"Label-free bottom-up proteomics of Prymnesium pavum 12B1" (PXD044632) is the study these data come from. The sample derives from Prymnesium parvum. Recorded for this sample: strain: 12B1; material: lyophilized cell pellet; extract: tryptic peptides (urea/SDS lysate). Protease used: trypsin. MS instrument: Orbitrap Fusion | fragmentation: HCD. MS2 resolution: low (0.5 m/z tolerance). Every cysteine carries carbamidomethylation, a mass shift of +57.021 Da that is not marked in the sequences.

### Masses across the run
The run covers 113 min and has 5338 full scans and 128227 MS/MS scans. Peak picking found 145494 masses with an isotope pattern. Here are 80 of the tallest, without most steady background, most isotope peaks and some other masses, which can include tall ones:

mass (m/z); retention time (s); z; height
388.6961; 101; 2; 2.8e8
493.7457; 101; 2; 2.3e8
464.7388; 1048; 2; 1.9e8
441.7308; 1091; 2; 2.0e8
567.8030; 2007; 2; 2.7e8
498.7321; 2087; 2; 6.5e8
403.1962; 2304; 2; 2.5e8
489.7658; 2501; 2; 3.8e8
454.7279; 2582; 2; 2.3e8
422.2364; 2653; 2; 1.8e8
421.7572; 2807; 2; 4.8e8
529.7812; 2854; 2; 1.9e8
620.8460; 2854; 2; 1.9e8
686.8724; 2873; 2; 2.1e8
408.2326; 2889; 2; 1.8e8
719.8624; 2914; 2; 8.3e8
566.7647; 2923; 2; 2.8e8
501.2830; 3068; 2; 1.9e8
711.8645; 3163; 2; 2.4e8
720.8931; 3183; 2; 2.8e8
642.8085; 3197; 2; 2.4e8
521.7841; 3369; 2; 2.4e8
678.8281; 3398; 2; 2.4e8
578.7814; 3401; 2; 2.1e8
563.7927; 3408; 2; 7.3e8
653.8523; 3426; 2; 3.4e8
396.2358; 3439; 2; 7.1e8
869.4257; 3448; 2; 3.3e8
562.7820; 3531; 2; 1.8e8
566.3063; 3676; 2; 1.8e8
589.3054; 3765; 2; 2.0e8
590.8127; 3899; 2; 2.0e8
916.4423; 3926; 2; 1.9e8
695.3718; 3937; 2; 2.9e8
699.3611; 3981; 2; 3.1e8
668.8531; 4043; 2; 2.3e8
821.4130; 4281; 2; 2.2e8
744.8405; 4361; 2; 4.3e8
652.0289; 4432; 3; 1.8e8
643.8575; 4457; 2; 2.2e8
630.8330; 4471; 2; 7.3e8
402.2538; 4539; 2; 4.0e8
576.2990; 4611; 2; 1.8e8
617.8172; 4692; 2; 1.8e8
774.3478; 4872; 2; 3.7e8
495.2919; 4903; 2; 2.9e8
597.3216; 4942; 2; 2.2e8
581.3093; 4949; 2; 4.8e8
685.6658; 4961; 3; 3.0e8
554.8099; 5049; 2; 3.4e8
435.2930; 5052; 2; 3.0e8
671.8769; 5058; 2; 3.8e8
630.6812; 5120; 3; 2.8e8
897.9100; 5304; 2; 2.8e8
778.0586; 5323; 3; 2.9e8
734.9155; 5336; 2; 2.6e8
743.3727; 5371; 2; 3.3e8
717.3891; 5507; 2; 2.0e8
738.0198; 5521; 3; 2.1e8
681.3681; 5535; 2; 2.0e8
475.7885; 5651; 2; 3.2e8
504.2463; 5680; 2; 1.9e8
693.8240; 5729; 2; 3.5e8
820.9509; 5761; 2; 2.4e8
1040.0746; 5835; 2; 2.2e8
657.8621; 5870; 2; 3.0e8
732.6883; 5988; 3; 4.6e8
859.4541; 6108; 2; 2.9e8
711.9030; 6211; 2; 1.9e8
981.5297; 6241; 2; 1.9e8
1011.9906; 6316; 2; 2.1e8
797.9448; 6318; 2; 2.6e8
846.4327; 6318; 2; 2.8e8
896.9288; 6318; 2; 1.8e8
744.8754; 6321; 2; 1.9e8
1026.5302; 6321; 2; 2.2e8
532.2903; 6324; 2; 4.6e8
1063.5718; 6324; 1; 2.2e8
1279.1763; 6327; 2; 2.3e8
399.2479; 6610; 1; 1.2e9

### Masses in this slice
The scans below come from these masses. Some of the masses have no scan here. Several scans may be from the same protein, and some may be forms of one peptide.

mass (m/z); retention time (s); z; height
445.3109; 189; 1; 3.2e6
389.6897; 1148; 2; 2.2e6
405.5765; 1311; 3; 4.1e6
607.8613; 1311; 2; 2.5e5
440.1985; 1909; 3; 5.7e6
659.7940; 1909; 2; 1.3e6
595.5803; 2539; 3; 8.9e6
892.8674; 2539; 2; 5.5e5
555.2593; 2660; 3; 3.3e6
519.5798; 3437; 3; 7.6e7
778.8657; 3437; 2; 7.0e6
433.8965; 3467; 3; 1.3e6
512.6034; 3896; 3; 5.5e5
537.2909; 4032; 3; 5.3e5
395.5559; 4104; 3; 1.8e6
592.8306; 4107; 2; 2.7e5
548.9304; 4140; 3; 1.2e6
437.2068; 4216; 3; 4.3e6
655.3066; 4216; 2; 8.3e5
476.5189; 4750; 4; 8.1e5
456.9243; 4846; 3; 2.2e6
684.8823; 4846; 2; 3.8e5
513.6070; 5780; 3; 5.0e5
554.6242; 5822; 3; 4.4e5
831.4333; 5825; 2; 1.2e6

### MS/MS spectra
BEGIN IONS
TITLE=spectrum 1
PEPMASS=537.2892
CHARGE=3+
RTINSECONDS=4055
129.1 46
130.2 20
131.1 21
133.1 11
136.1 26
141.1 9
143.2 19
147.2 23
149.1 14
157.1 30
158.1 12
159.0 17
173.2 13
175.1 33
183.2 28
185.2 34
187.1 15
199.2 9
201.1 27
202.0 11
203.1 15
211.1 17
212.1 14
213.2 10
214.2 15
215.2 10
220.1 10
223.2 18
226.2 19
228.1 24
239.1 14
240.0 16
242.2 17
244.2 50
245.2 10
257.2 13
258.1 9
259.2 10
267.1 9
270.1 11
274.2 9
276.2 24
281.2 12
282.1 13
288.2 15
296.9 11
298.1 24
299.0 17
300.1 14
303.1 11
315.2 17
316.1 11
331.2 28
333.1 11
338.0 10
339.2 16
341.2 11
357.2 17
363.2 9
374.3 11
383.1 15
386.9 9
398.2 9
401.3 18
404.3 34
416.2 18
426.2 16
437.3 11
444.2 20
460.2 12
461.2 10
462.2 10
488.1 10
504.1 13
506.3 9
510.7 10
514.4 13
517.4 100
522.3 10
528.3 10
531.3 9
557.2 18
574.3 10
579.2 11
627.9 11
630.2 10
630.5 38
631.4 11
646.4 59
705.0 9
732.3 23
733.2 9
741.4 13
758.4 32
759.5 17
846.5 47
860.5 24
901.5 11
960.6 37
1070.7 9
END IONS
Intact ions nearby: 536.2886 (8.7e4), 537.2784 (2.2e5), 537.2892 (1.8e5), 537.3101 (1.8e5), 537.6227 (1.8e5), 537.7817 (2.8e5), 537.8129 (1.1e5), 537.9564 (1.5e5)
Sequence: QQVPSPLKEDIMPK (confidence 90%)
From: Uncharacterized protein (AB1Y20_015113, A0AB34JXK4)
Labelled peaks: y1 = 147.2 | y2 = 244.2 | y7 = 860.5 | y9 = 1070.7 | y11++ = 627.9 | y13++ = 741.4 | b2 = 257.2 | b5-H2O = 522.3 | y1-H2O or b2++ = 129.1 | y6 or b13++ = 732.3

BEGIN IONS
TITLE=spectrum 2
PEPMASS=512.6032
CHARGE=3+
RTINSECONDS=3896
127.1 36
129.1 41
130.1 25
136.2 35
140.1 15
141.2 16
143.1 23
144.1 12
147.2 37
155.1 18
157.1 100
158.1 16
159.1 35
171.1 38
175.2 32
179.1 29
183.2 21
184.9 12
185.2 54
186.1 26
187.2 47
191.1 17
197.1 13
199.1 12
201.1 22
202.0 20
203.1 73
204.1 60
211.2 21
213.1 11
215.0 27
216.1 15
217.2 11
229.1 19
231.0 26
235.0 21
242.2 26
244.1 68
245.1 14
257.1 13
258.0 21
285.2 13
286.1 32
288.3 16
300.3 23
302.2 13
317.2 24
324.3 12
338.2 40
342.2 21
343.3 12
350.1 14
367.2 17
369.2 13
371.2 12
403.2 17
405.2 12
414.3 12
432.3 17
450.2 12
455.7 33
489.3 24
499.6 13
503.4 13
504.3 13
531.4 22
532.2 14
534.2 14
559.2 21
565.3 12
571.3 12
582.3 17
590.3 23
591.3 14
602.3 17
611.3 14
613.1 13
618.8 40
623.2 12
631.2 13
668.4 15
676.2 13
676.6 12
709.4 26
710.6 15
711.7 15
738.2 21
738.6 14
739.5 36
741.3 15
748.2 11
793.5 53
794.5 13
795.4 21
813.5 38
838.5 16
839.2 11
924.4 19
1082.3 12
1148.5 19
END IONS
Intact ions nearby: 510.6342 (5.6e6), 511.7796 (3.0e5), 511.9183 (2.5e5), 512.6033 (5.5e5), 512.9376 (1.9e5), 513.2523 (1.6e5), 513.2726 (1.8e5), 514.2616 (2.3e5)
Sequence: LADGPDEVHLTAIGK (confidence 99%)
From: Acyl-CoA dehydrogenase family member 11 (AB1Y20_008134, A0AB34ITW0)
Labelled peaks: y1 = 147.2 | y3 = 317.2 | y3++ = 159.1 | y5 = 489.3 | y6 = 602.3 | y7 = 739.5 | y8 = 838.5 | y11++ = 590.3 | y12++ = 618.8 | y13++ = 676.6 | b2 = 185.2 | b11 = 1148.5 | y1-H2O = 129.1 | a2 = 157.1 | b3 or y3-NH3 = 300.3

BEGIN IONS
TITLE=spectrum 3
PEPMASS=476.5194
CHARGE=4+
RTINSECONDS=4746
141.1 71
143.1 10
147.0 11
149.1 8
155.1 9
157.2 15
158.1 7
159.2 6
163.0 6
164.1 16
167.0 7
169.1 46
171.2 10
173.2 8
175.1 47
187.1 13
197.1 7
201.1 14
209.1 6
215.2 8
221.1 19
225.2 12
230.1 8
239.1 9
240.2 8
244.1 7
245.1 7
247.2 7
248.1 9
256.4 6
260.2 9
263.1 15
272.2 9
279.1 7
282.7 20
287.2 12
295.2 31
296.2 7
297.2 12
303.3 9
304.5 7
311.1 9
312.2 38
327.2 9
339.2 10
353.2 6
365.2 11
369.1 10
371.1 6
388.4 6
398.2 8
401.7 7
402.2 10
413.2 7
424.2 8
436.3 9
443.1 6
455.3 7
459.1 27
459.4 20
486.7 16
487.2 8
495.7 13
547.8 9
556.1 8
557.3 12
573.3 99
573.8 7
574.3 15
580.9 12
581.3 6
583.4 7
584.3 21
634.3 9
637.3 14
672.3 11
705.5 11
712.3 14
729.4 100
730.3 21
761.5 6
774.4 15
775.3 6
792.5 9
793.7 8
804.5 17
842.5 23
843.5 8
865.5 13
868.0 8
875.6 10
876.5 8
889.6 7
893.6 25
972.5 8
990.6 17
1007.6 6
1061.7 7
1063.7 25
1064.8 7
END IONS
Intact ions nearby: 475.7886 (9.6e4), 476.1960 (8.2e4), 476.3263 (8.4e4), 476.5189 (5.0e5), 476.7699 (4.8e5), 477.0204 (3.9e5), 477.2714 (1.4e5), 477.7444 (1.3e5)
Sequence: APAGIRPPLSTLGVNFHR (confidence 99%)
From: 4-hydroxy-tetrahydrodipicolinate synthase (AB1Y20_006265, A0AB34J250)
Labelled peaks: y1 = 175.1 | y2 = 312.2 | y3++ = 230.1 | y4 = 573.3 | y4++ = 287.2 | y5 = 672.3 | y6 = 729.4 | y6++ = 365.2 | y7 = 842.5 | y16++ = 868.0 | b2 = 169.1 | b4 = 297.2 | b11 = 1061.7 | y1-H2O = 157.2 | y2-NH3 = 295.2 | y6-NH3 = 712.3 | b4-H2O = 279.1 | a2 = 141.1 | y6 M+1 = 730.3 | y7 M+1 = 843.5

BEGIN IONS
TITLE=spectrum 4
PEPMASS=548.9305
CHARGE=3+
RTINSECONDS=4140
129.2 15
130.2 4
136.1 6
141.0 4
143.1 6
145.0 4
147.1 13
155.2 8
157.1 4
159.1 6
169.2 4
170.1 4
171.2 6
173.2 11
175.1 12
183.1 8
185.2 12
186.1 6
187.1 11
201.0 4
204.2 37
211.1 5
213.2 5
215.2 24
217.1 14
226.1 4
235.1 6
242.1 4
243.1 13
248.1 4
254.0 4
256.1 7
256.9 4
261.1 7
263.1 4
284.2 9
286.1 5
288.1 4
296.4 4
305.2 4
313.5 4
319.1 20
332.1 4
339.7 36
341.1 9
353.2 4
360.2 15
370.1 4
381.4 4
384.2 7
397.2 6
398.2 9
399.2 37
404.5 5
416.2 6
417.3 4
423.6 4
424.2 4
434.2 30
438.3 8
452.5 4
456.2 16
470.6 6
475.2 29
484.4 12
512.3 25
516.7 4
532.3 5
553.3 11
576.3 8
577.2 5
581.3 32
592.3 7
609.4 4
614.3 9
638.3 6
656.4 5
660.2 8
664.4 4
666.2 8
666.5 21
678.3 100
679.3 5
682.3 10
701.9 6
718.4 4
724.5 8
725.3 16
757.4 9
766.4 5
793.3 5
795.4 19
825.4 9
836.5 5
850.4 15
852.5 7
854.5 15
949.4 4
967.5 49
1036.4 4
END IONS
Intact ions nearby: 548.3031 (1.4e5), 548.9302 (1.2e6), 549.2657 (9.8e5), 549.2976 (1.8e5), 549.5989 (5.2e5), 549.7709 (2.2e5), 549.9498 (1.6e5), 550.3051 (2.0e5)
Sequence: LERLPGEGDPFDDGK (confidence 99%)
From: Uncharacterized protein (AB1Y20_001293, A0AB34KC49)
Labelled peaks: y1 = 147.1 | y2 = 204.2 | y3 = 319.1 | y4 = 434.2 | y5 = 581.3 | y6 = 678.3 | y6++ = 339.7 | y7 = 793.3 | y7++ = 397.2 | y8 = 850.4 | y10 = 1036.4 | y13++ = 701.9 | y14++ = 766.4 | b2 = 243.1 | b3 = 399.2 | b4 = 512.3 | b5 = 609.4 | b6 = 666.5 | b7 = 795.4 | b7++ = 398.2 | b8 = 852.5 | b9 = 967.5 | b9++ = 484.4 | y2-NH3 = 187.1 | y4-H2O = 416.2 | y6-H2O = 660.2 | y14-H2O++ = 757.4 | b5-NH3 = 592.3 | b9-H2O = 949.4 | b9-H2O++ = 475.2 | a2 = 215.2 | y6 M+1 = 679.3

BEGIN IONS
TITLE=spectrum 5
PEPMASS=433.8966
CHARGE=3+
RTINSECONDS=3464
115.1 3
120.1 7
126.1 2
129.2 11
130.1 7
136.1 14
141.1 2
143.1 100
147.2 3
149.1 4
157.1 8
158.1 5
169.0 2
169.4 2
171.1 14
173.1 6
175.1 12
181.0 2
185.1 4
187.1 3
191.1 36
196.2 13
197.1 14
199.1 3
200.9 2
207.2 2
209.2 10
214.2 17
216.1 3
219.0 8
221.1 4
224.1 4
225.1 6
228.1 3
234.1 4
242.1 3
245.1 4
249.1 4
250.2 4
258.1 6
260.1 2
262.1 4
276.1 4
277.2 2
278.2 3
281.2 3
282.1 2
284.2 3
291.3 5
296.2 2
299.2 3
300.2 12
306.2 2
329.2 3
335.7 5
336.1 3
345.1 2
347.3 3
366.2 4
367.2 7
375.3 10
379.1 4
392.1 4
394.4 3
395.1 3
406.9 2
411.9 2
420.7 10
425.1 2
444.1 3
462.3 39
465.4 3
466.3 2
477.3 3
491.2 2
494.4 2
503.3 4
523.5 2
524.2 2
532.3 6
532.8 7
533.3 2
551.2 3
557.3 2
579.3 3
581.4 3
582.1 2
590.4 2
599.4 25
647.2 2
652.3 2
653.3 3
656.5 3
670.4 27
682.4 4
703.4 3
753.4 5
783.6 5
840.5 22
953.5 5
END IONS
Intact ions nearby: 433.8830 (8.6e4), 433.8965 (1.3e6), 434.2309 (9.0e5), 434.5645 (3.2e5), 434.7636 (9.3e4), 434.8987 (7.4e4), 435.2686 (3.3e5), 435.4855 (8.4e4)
Sequence: SMQIGLAHSLSR (confidence 99%)
From: Nop domain-containing protein (AB1Y20_007732, A0AB34IZR4)
Labelled peaks: y1 = 175.1 | y2 = 262.1 | y3 = 375.3 | y4 = 462.3 | y5 = 599.4 | y5++ = 300.2 | y6 = 670.4 | y6++ = 335.7 | y8 = 840.5 | y8++ = 420.7 | y9 = 953.5 | y9++ = 477.3 | b2 = 219.0 | y5-H2O = 581.4 | a2 = 191.1

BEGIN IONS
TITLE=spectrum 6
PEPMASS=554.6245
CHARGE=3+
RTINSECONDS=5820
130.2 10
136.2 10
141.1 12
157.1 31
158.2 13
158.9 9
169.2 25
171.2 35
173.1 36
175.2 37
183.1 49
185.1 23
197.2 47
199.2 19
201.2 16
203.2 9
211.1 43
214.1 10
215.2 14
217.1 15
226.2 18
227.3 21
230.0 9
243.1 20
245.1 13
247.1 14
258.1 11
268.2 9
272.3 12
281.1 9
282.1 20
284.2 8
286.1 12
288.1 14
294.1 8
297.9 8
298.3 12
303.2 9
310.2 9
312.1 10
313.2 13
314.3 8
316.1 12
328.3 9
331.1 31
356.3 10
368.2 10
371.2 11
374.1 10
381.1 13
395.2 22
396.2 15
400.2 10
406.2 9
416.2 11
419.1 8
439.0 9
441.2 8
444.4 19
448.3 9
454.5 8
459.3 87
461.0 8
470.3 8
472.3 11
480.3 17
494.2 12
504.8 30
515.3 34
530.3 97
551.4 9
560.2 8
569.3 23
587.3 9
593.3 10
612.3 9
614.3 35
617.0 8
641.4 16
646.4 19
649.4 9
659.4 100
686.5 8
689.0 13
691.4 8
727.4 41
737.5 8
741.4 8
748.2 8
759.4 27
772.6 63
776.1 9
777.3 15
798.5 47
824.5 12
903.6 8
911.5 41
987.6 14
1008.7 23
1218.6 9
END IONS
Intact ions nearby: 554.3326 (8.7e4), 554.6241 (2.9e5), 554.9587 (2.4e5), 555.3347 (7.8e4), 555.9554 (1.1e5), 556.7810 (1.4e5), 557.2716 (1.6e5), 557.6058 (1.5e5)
Sequence: TTQIPAFMLEAGVQR (confidence 99%)
From: RNA helicase (AB1Y20_010752, A0AB34IPE3)
Labelled peaks: y1 = 175.2 | y2 = 303.2 | y4 = 459.3 | y5 = 530.3 | y6 = 659.4 | y7 = 772.6 | y8 = 903.6 | y11 = 1218.6 | b2 = 203.2 | b3 = 331.1 | b4 = 444.4 | b6 = 612.3 | b7 = 759.4 | y1-H2O = 157.1 | y6-H2O = 641.4 | b2-H2O = 185.1 | b7-H2O = 741.4

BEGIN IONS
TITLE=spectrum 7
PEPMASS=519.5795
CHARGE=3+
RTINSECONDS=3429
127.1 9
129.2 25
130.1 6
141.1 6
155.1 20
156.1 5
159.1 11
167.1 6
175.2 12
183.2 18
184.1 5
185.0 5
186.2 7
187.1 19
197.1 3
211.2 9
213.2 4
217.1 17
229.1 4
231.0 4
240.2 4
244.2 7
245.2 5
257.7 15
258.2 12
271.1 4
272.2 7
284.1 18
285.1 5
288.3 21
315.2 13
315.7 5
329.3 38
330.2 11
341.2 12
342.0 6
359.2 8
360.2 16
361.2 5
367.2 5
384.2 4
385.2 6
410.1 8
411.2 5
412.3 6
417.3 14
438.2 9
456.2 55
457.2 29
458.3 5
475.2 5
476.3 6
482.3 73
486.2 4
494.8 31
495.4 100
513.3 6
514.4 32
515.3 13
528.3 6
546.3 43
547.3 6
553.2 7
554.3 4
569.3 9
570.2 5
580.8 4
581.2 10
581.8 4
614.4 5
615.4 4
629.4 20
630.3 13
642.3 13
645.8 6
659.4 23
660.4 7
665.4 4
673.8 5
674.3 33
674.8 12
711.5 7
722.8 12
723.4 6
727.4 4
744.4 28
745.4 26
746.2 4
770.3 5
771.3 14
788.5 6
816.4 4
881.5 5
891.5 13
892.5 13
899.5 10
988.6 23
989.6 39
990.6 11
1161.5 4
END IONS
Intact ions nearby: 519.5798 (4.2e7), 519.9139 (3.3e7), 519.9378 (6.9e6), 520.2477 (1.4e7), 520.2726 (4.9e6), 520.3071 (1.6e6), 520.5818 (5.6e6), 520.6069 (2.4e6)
Sequence: LPGEGDPFDDGKGPR (confidence 99%)
From: Uncharacterized protein (AB1Y20_001293, A0AB34KC49)
Labelled peaks: y1 = 175.2 | y2 = 272.2 | y3 = 329.3 | y4++ = 229.1 | y5 = 514.4 | y5++ = 257.7 | y6 = 629.4 | y6++ = 315.2 | y7 = 744.4 | y8 = 891.5 | y9 = 988.6 | y9++ = 494.8 | y11++ = 581.2 | y13++ = 674.3 | y14++ = 722.8 | y14+++ = 482.3 | b2 = 211.2 | b6 = 569.3 | y7-NH3 = 727.4 | a2 = 183.2 | a3 = 240.2 | y5 M+1 = 515.3

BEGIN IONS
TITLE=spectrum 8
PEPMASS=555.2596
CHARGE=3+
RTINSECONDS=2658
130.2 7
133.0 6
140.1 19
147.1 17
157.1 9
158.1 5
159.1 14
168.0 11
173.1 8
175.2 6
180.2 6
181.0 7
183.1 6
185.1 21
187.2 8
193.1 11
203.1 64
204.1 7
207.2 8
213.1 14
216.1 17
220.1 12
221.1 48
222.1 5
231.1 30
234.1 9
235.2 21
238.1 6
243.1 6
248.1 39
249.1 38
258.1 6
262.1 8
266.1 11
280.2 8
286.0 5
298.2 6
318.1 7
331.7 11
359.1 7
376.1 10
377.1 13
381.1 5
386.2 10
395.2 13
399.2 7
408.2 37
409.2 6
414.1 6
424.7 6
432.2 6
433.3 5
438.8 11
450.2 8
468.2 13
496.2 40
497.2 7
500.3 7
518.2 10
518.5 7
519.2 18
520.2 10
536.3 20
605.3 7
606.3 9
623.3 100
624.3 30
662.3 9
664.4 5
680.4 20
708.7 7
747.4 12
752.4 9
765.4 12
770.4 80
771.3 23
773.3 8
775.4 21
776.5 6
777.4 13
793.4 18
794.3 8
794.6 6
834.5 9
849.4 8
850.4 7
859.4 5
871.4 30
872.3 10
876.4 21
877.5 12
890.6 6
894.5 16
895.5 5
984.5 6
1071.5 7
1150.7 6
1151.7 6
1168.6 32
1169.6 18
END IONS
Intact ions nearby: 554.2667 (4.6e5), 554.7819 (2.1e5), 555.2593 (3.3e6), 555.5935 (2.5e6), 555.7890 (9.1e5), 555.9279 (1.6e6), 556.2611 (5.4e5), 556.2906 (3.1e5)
Sequence: TEQHPSLTFSQCTK (confidence 99%)
From: cellulose 1,4-beta-cellobiosidase (non-reducing end) (AB1Y20_002303, A0AB34JAQ8)
Labelled peaks: y1 = 147.1 | y2 = 248.1 | y3 = 408.2 | y5 = 623.3 | y6 = 770.4 | y7 = 871.4 | y8 = 984.5 | y9 = 1071.5 | y10 = 1168.6 | b2 = 231.1 | b3 = 359.1 | b4 = 496.2 | b6 = 680.4 | b7 = 793.4 | b8 = 894.5 | y1-NH3 = 130.2 | y5-H2O = 605.3 | y5-NH3 = 606.3 | y6-H2O = 752.4 | b2-H2O = 213.1 | b6-H2O = 662.3 | b7-H2O = 775.4 | b8-H2O = 876.4 | b8-H2O++ = 438.8 | a2 = 203.1 | y4 or y9++ = 536.3 | y3 M+1 = 409.2 | b4 M+1 = 497.2 | y5 M+1 = 624.3 | y6 M+1 = 771.3 | b7-H2O M+1 = 776.5 | b7 M+1 = 794.3 | y7 M+1 = 872.3 | b8-H2O M+1 = 877.5 | b8 M+1 = 895.5 | y10 M+1 = 1169.6

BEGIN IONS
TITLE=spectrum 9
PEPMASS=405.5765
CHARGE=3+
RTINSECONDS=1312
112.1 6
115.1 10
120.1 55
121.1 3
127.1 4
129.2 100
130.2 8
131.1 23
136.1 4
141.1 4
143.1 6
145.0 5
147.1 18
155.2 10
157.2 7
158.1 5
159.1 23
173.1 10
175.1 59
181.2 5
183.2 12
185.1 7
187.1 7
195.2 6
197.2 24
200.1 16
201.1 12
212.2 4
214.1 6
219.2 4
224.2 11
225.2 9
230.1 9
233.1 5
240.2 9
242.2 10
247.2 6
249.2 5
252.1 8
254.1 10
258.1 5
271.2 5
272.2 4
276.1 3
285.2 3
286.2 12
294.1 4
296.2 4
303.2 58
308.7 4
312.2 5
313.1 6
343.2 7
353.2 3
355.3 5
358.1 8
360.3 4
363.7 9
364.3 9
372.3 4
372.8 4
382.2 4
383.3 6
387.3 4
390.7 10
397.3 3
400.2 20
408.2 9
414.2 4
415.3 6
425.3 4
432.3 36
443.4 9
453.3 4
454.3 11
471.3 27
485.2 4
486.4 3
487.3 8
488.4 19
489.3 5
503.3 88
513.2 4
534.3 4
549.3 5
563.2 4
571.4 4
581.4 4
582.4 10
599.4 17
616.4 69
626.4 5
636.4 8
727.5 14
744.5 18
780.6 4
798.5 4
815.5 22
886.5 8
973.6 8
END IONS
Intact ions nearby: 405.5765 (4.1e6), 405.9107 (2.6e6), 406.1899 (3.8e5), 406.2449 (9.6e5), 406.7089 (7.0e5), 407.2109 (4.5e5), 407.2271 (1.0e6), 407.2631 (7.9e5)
Sequence: KLSAAQLAEKR (confidence 99%)
From: Uncharacterized protein (AB1Y20_000587, A0AB34K9H1)
Labelled peaks: y1 = 175.1 | y2 = 303.2 | y3 = 432.3 | y4 = 503.3 | y5 = 616.4 | y6 = 744.5 | y6++ = 372.8 | y7 = 815.5 | y7++ = 408.2 | y8 = 886.5 | y9 = 973.6 | y9++ = 487.3 | b2 = 242.2 | b5 = 471.3 | b6 = 599.4 | y1-H2O = 157.2 | y2-H2O = 285.2 | y2-NH3 = 286.2 | y3-H2O = 414.2 | y3-NH3 = 415.3 | y6-NH3 = 727.5 | y6-H2O++ = 363.7 | b2-H2O = 224.2 | b3-NH3 = 312.2 | b5-H2O = 453.3 | b5-NH3 = 454.3 | b6-H2O = 581.4

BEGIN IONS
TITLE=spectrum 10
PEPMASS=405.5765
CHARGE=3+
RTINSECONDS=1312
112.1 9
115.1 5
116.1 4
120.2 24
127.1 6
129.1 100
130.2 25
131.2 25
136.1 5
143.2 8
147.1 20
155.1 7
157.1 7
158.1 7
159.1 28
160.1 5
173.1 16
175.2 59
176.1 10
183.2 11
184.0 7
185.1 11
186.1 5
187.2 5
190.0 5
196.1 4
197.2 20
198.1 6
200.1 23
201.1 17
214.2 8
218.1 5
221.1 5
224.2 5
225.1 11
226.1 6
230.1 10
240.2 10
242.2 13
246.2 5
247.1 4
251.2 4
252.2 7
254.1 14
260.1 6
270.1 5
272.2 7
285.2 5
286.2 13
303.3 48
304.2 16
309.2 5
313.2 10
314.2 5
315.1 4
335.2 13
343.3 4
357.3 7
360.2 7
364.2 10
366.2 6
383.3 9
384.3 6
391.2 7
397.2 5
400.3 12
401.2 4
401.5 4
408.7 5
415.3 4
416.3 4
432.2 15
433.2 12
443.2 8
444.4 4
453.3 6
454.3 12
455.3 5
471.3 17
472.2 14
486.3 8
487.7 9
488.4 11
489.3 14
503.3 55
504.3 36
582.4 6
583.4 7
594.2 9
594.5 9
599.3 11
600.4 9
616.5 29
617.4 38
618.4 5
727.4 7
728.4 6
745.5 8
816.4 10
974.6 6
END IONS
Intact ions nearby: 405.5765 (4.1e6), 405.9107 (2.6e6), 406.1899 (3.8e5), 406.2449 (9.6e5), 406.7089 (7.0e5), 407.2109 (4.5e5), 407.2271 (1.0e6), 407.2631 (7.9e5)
Same precursor as scan 9 and at about the same time. Recurring here: scan 9's b2, b5, b6, y1, y2, y3, y4 and y5.
Sequence: KLSAAQLAEKR (confidence 99%)
From: Uncharacterized protein (AB1Y20_000587, A0AB34K9H1)
Labelled peaks: y1 = 175.2 | y2 = 303.3 | y3 = 432.2 | y4 = 503.3 | y5 = 616.5 | b2 = 242.2 | b4 = 400.3 | b5 = 471.3 | b6 = 599.3 | y1-H2O = 157.1 | y1-NH3 = 158.1 | y2-H2O = 285.2 | y2-NH3 = 286.2 | y4-NH3 = 486.3 | b2-H2O = 224.2 | b5-H2O = 453.3 | a2 = 214.2 | b8-H2O++ or b4-NH3 = 383.3 | b4 M+1 = 401.2

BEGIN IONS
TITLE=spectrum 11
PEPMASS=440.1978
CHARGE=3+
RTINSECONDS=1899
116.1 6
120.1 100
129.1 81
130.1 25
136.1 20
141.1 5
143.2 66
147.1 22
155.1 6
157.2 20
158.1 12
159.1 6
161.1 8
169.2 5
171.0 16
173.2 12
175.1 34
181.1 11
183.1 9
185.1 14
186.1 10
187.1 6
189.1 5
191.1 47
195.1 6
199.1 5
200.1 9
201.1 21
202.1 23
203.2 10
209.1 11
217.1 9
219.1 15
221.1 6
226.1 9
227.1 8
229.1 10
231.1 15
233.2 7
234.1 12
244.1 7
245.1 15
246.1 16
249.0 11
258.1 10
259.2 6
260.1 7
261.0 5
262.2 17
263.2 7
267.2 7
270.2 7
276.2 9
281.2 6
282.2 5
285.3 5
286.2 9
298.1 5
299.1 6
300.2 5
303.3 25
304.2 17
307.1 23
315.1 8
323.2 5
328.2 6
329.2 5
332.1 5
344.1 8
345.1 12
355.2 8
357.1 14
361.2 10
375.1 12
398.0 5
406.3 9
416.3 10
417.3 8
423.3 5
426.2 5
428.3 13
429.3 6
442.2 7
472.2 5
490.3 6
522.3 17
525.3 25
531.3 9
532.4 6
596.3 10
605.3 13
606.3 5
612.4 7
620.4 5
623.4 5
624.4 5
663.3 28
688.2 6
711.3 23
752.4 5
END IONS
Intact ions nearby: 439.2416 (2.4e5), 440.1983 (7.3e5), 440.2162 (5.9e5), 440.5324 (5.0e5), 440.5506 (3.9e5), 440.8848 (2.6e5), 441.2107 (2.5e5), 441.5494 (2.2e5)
Sequence: QEVEAENGSAER (confidence 90%)
From: KATNIP domain-containing protein (AB1Y20_009755, A0AB34K636)
Labelled peaks: y1 = 175.1 | y3 = 375.1 | y10++ = 531.3 | b2 = 258.1 | y1-H2O = 157.2 | y2-H2O = 286.2 | b3 or y3-H2O = 357.1

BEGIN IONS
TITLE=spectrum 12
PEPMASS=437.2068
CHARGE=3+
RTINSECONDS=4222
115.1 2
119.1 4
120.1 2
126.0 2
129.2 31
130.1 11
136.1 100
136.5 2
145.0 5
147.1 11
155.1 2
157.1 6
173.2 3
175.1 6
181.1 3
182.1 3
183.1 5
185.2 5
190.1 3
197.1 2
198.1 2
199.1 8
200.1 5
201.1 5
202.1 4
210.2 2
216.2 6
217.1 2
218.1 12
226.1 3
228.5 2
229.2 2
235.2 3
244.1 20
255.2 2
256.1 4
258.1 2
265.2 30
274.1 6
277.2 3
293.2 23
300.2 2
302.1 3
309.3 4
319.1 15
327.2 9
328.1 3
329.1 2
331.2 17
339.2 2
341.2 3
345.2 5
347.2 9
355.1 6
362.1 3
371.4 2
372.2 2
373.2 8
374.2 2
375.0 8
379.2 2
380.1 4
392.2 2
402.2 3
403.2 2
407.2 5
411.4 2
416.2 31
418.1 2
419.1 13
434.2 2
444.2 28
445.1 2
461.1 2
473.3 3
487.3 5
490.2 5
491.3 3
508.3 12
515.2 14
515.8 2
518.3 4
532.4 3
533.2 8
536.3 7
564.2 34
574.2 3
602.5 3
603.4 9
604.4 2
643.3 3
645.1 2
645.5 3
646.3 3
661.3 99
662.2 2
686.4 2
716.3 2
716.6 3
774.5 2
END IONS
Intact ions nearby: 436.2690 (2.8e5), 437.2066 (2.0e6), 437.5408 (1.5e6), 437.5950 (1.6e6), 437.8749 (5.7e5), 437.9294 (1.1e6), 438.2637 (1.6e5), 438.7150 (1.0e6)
Sequence: ASDFSEADRGVR (confidence 95%)
From: ABC transporter domain-containing protein (AB1Y20_008322, A0AB34IWA9)
Labelled peaks: y1 = 175.1 | y3 = 331.2 | y4 = 487.3 | y4++ = 244.1 | y5 = 602.5 | b5 = 508.3 | b6++ = 319.1

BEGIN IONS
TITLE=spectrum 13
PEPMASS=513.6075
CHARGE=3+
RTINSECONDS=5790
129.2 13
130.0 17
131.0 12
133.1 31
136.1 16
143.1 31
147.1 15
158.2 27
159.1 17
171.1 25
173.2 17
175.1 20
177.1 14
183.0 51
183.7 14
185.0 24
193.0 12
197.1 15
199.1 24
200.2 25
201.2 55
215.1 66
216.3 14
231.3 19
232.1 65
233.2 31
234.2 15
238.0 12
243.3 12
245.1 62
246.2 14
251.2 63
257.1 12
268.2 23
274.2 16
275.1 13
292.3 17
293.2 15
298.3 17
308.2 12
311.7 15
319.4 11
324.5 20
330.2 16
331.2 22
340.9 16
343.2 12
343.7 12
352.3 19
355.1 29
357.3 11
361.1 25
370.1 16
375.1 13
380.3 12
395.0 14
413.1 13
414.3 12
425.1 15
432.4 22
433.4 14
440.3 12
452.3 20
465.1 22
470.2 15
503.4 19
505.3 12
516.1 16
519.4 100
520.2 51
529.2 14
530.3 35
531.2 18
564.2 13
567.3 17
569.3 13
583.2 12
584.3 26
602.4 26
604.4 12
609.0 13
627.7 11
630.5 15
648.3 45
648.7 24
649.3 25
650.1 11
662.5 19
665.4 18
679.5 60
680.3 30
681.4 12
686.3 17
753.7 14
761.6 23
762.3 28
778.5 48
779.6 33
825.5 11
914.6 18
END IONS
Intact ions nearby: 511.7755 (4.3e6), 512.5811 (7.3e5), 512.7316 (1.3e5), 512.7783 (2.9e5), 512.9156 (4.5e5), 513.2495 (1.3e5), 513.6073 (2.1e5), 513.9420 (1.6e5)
Sequence: LHTLVDVLESAEGR (confidence 99%)
From: 4-hydroxy-tetrahydrodipicolinate synthase (AB1Y20_006265, A0AB34J250)
Labelled peaks: y1 = 175.1 | y2 = 232.1 | y3 = 361.1 | y4 = 432.4 | y5 = 519.4 | y6 = 648.3 | b2 = 251.2 | b3 = 352.3 | b6 = 679.5 | b7 = 778.5 | b6 M+1 = 680.3

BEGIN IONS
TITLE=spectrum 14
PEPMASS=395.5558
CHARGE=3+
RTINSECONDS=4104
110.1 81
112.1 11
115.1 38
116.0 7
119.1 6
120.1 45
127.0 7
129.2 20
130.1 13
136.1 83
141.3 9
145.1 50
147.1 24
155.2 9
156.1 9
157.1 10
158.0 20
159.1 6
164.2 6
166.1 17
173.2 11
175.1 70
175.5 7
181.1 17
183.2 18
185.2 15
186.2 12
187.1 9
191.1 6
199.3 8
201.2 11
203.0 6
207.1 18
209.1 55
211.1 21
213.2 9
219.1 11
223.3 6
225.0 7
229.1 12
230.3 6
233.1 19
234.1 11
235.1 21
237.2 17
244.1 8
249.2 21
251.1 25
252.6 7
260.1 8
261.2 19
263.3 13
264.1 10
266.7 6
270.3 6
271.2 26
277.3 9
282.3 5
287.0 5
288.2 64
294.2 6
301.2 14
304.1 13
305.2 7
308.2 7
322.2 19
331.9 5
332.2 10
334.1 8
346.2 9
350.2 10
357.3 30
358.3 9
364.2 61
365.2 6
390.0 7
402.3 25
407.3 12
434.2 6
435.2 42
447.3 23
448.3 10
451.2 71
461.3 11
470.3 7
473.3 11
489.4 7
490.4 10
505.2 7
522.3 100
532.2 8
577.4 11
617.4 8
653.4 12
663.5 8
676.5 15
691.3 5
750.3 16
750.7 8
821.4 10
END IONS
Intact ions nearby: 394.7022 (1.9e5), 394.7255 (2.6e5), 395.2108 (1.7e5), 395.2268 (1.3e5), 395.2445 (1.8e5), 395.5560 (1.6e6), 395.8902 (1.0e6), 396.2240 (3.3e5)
Sequence: LLHAPMAYLR (confidence 99%)
From: Glutamyl-tRNA reductase (AB1Y20_010483, A0AB34IS26)
Labelled peaks: y1 = 175.1 | y2 = 288.2 | y3 = 451.2 | y4 = 522.3 | y5 = 653.4 | y6 = 750.3 | y7 = 821.4 | b3 = 364.2 | b4 = 435.2 | b5 = 532.2 | b5++ = 266.7 | b6++ = 332.2 | y1-H2O = 157.1 | y1-NH3 = 158.0 | y2-NH3 = 271.2 | y3-NH3 = 434.2 | b2-H2O = 209.1 | b3-H2O = 346.2 | imm(H) = 110.1 | imm(Y) = 136.1 | b3 M+1 = 365.2

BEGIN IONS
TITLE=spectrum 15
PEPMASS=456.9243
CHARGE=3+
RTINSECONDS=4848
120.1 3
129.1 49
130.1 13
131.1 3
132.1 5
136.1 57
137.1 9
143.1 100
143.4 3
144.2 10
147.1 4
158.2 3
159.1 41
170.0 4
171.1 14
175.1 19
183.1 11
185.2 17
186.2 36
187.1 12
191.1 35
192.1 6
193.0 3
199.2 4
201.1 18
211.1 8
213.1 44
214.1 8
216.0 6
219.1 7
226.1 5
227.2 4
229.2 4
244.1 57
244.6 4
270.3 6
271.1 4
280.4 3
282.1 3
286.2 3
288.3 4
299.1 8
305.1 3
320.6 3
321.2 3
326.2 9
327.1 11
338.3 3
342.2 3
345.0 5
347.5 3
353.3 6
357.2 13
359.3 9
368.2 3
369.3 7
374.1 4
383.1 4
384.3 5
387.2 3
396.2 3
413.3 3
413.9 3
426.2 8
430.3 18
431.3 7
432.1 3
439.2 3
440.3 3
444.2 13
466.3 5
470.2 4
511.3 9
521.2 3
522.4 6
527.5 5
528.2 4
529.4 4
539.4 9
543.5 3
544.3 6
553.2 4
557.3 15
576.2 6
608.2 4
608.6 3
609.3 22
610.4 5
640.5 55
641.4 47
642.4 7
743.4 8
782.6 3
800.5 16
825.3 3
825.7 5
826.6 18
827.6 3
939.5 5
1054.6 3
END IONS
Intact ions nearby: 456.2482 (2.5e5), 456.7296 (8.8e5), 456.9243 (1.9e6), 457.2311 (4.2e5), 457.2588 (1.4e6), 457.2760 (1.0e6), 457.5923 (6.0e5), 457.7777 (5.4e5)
Sequence: SMPDLGKPLAALR (confidence 99%)
From: Glutamyl-tRNA reductase (AB1Y20_010483, A0AB34IS26)
Labelled peaks: y1 = 175.1 | y3 = 359.3 | y4 = 430.3 | y5 = 543.5 | y6 = 640.5 | b2 = 219.1 | b5 = 544.3 | b8 = 826.6 | b9 = 939.5 | b2-H2O = 201.1 | a2 = 191.1 | b8 M+1 = 827.6

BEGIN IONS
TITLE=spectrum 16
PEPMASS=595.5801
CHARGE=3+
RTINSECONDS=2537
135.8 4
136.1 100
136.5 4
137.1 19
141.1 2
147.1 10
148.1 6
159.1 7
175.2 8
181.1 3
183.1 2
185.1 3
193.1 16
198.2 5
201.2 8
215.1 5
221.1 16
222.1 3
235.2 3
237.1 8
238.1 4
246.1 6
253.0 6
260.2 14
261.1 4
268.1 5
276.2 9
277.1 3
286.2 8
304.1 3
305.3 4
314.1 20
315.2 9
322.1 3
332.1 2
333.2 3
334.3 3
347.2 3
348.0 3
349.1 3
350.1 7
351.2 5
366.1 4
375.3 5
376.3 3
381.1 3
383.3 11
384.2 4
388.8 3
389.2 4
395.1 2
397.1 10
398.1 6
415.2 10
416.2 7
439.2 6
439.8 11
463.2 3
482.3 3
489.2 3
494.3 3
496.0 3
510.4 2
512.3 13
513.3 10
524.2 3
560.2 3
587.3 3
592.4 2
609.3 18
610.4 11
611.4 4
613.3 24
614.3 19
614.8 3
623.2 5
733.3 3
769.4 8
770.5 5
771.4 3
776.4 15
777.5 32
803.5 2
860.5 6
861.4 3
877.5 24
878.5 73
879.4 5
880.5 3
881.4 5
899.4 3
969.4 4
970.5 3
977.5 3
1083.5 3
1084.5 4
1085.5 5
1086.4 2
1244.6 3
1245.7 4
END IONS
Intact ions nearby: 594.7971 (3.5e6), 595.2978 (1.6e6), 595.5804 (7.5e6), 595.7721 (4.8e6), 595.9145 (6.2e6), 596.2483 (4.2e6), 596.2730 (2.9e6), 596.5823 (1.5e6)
Sequence: YGTGYCDAQCPHDLK (confidence 99%)
From: cellulose 1,4-beta-cellobiosidase (non-reducing end) (AB1Y20_002303, A0AB34JAQ8)
Labelled peaks: y1 = 147.1 | y2 = 260.2 | y3 = 375.3 | y4 = 512.3 | y5 = 609.3 | y6 = 769.4 | y9 = 1083.5 | y10+++ = 415.2 | b2 = 221.1 | b3 = 322.1 | y4-H2O = 494.3 | y10-H2O++ = 613.3 | b3-H2O = 304.1 | b5-H2O = 524.2 | a2 = 193.1 | imm(Y) = 136.1 | y6 M+1 = 770.5

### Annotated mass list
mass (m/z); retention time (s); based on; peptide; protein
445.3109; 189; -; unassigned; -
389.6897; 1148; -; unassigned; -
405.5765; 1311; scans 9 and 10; KLSAAQLAEKR; Uncharacterized protein (A0AB34K9H1)
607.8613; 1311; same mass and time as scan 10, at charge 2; KLSAAQLAEKR; Uncharacterized protein (A0AB34K9H1)
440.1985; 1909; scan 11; QEVEAENGSAER; KATNIP domain-containing protein (A0AB34K636)
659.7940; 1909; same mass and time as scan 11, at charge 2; QEVEAENGSAER; KATNIP domain-containing protein (A0AB34K636)
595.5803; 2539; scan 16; YGTGYCDAQCPHDLK; cellulose 1,4-beta-cellobiosidase (non-reducing end) (A0AB34JAQ8)
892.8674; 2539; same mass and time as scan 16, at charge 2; YGTGYCDAQCPHDLK; cellulose 1,4-beta-cellobiosidase (non-reducing end) (A0AB34JAQ8)
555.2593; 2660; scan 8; TEQHPSLTFSQCTK; cellulose 1,4-beta-cellobiosidase (non-reducing end) (A0AB34JAQ8)
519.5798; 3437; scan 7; LPGEGDPFDDGKGPR; Uncharacterized protein (A0AB34KC49)
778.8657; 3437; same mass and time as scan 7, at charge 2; LPGEGDPFDDGKGPR; Uncharacterized protein (A0AB34KC49)
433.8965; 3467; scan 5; SMQIGLAHSLSR; Nop domain-containing protein (A0AB34IZR4)
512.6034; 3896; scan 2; LADGPDEVHLTAIGK; Acyl-CoA dehydrogenase family member 11 (A0AB34ITW0)
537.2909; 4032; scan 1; QQVPSPLKEDIMPK; Uncharacterized protein (A0AB34JXK4)
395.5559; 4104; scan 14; LLHAPMAYLR; Glutamyl-tRNA reductase (A0AB34IS26)
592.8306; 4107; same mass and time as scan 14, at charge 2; LLHAPMAYLR; Glutamyl-tRNA reductase (A0AB34IS26)
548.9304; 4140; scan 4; LERLPGEGDPFDDGK; Uncharacterized protein (A0AB34KC49)
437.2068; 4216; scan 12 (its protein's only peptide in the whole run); ASDFSEADRGVR; ABC transporter domain-containing protein (A0AB34IWA9) (rests on one peptide)
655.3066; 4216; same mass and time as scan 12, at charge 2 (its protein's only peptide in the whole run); ASDFSEADRGVR; ABC transporter domain-containing protein (A0AB34IWA9) (rests on one peptide)
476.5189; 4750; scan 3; APAGIRPPLSTLGVNFHR; 4-hydroxy-tetrahydrodipicolinate synthase (A0AB34J250)
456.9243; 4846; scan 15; SMPDLGKPLAALR; Glutamyl-tRNA reductase (A0AB34IS26)
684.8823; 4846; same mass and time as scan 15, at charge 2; SMPDLGKPLAALR; Glutamyl-tRNA reductase (A0AB34IS26)
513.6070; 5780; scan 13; LHTLVDVLESAEGR; 4-hydroxy-tetrahydrodipicolinate synthase (A0AB34J250)
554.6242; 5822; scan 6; TTQIPAFMLEAGVQR; RNA helicase (A0AB34IPE3)
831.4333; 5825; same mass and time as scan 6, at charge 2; TTQIPAFMLEAGVQR; RNA helicase (A0AB34IPE3)

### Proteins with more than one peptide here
- Scans 3 and 13: 2 peptides of 4-hydroxy-tetrahydrodipicolinate synthase (AB1Y20_006265, A0AB34J250). These scans cover residues 303-320 and 420-433 of its 442 residues.
- Scans 4 and 7: 2 peptides of Uncharacterized protein (AB1Y20_001293, A0AB34KC49). These scans cover residues 35-52 of its 192 residues.
- Scans 8 and 16: 2 peptides of cellulose 1,4-beta-cellobiosidase (non-reducing end) (AB1Y20_002303, A0AB34JAQ8). These scans cover residues 24-37 and 186-200 of its 598 residues.
- Scans 14 and 15: 2 peptides of Glutamyl-tRNA reductase (AB1Y20_010483, A0AB34IS26). These scans cover residues 284-296 and 510-519 of its 541 residues.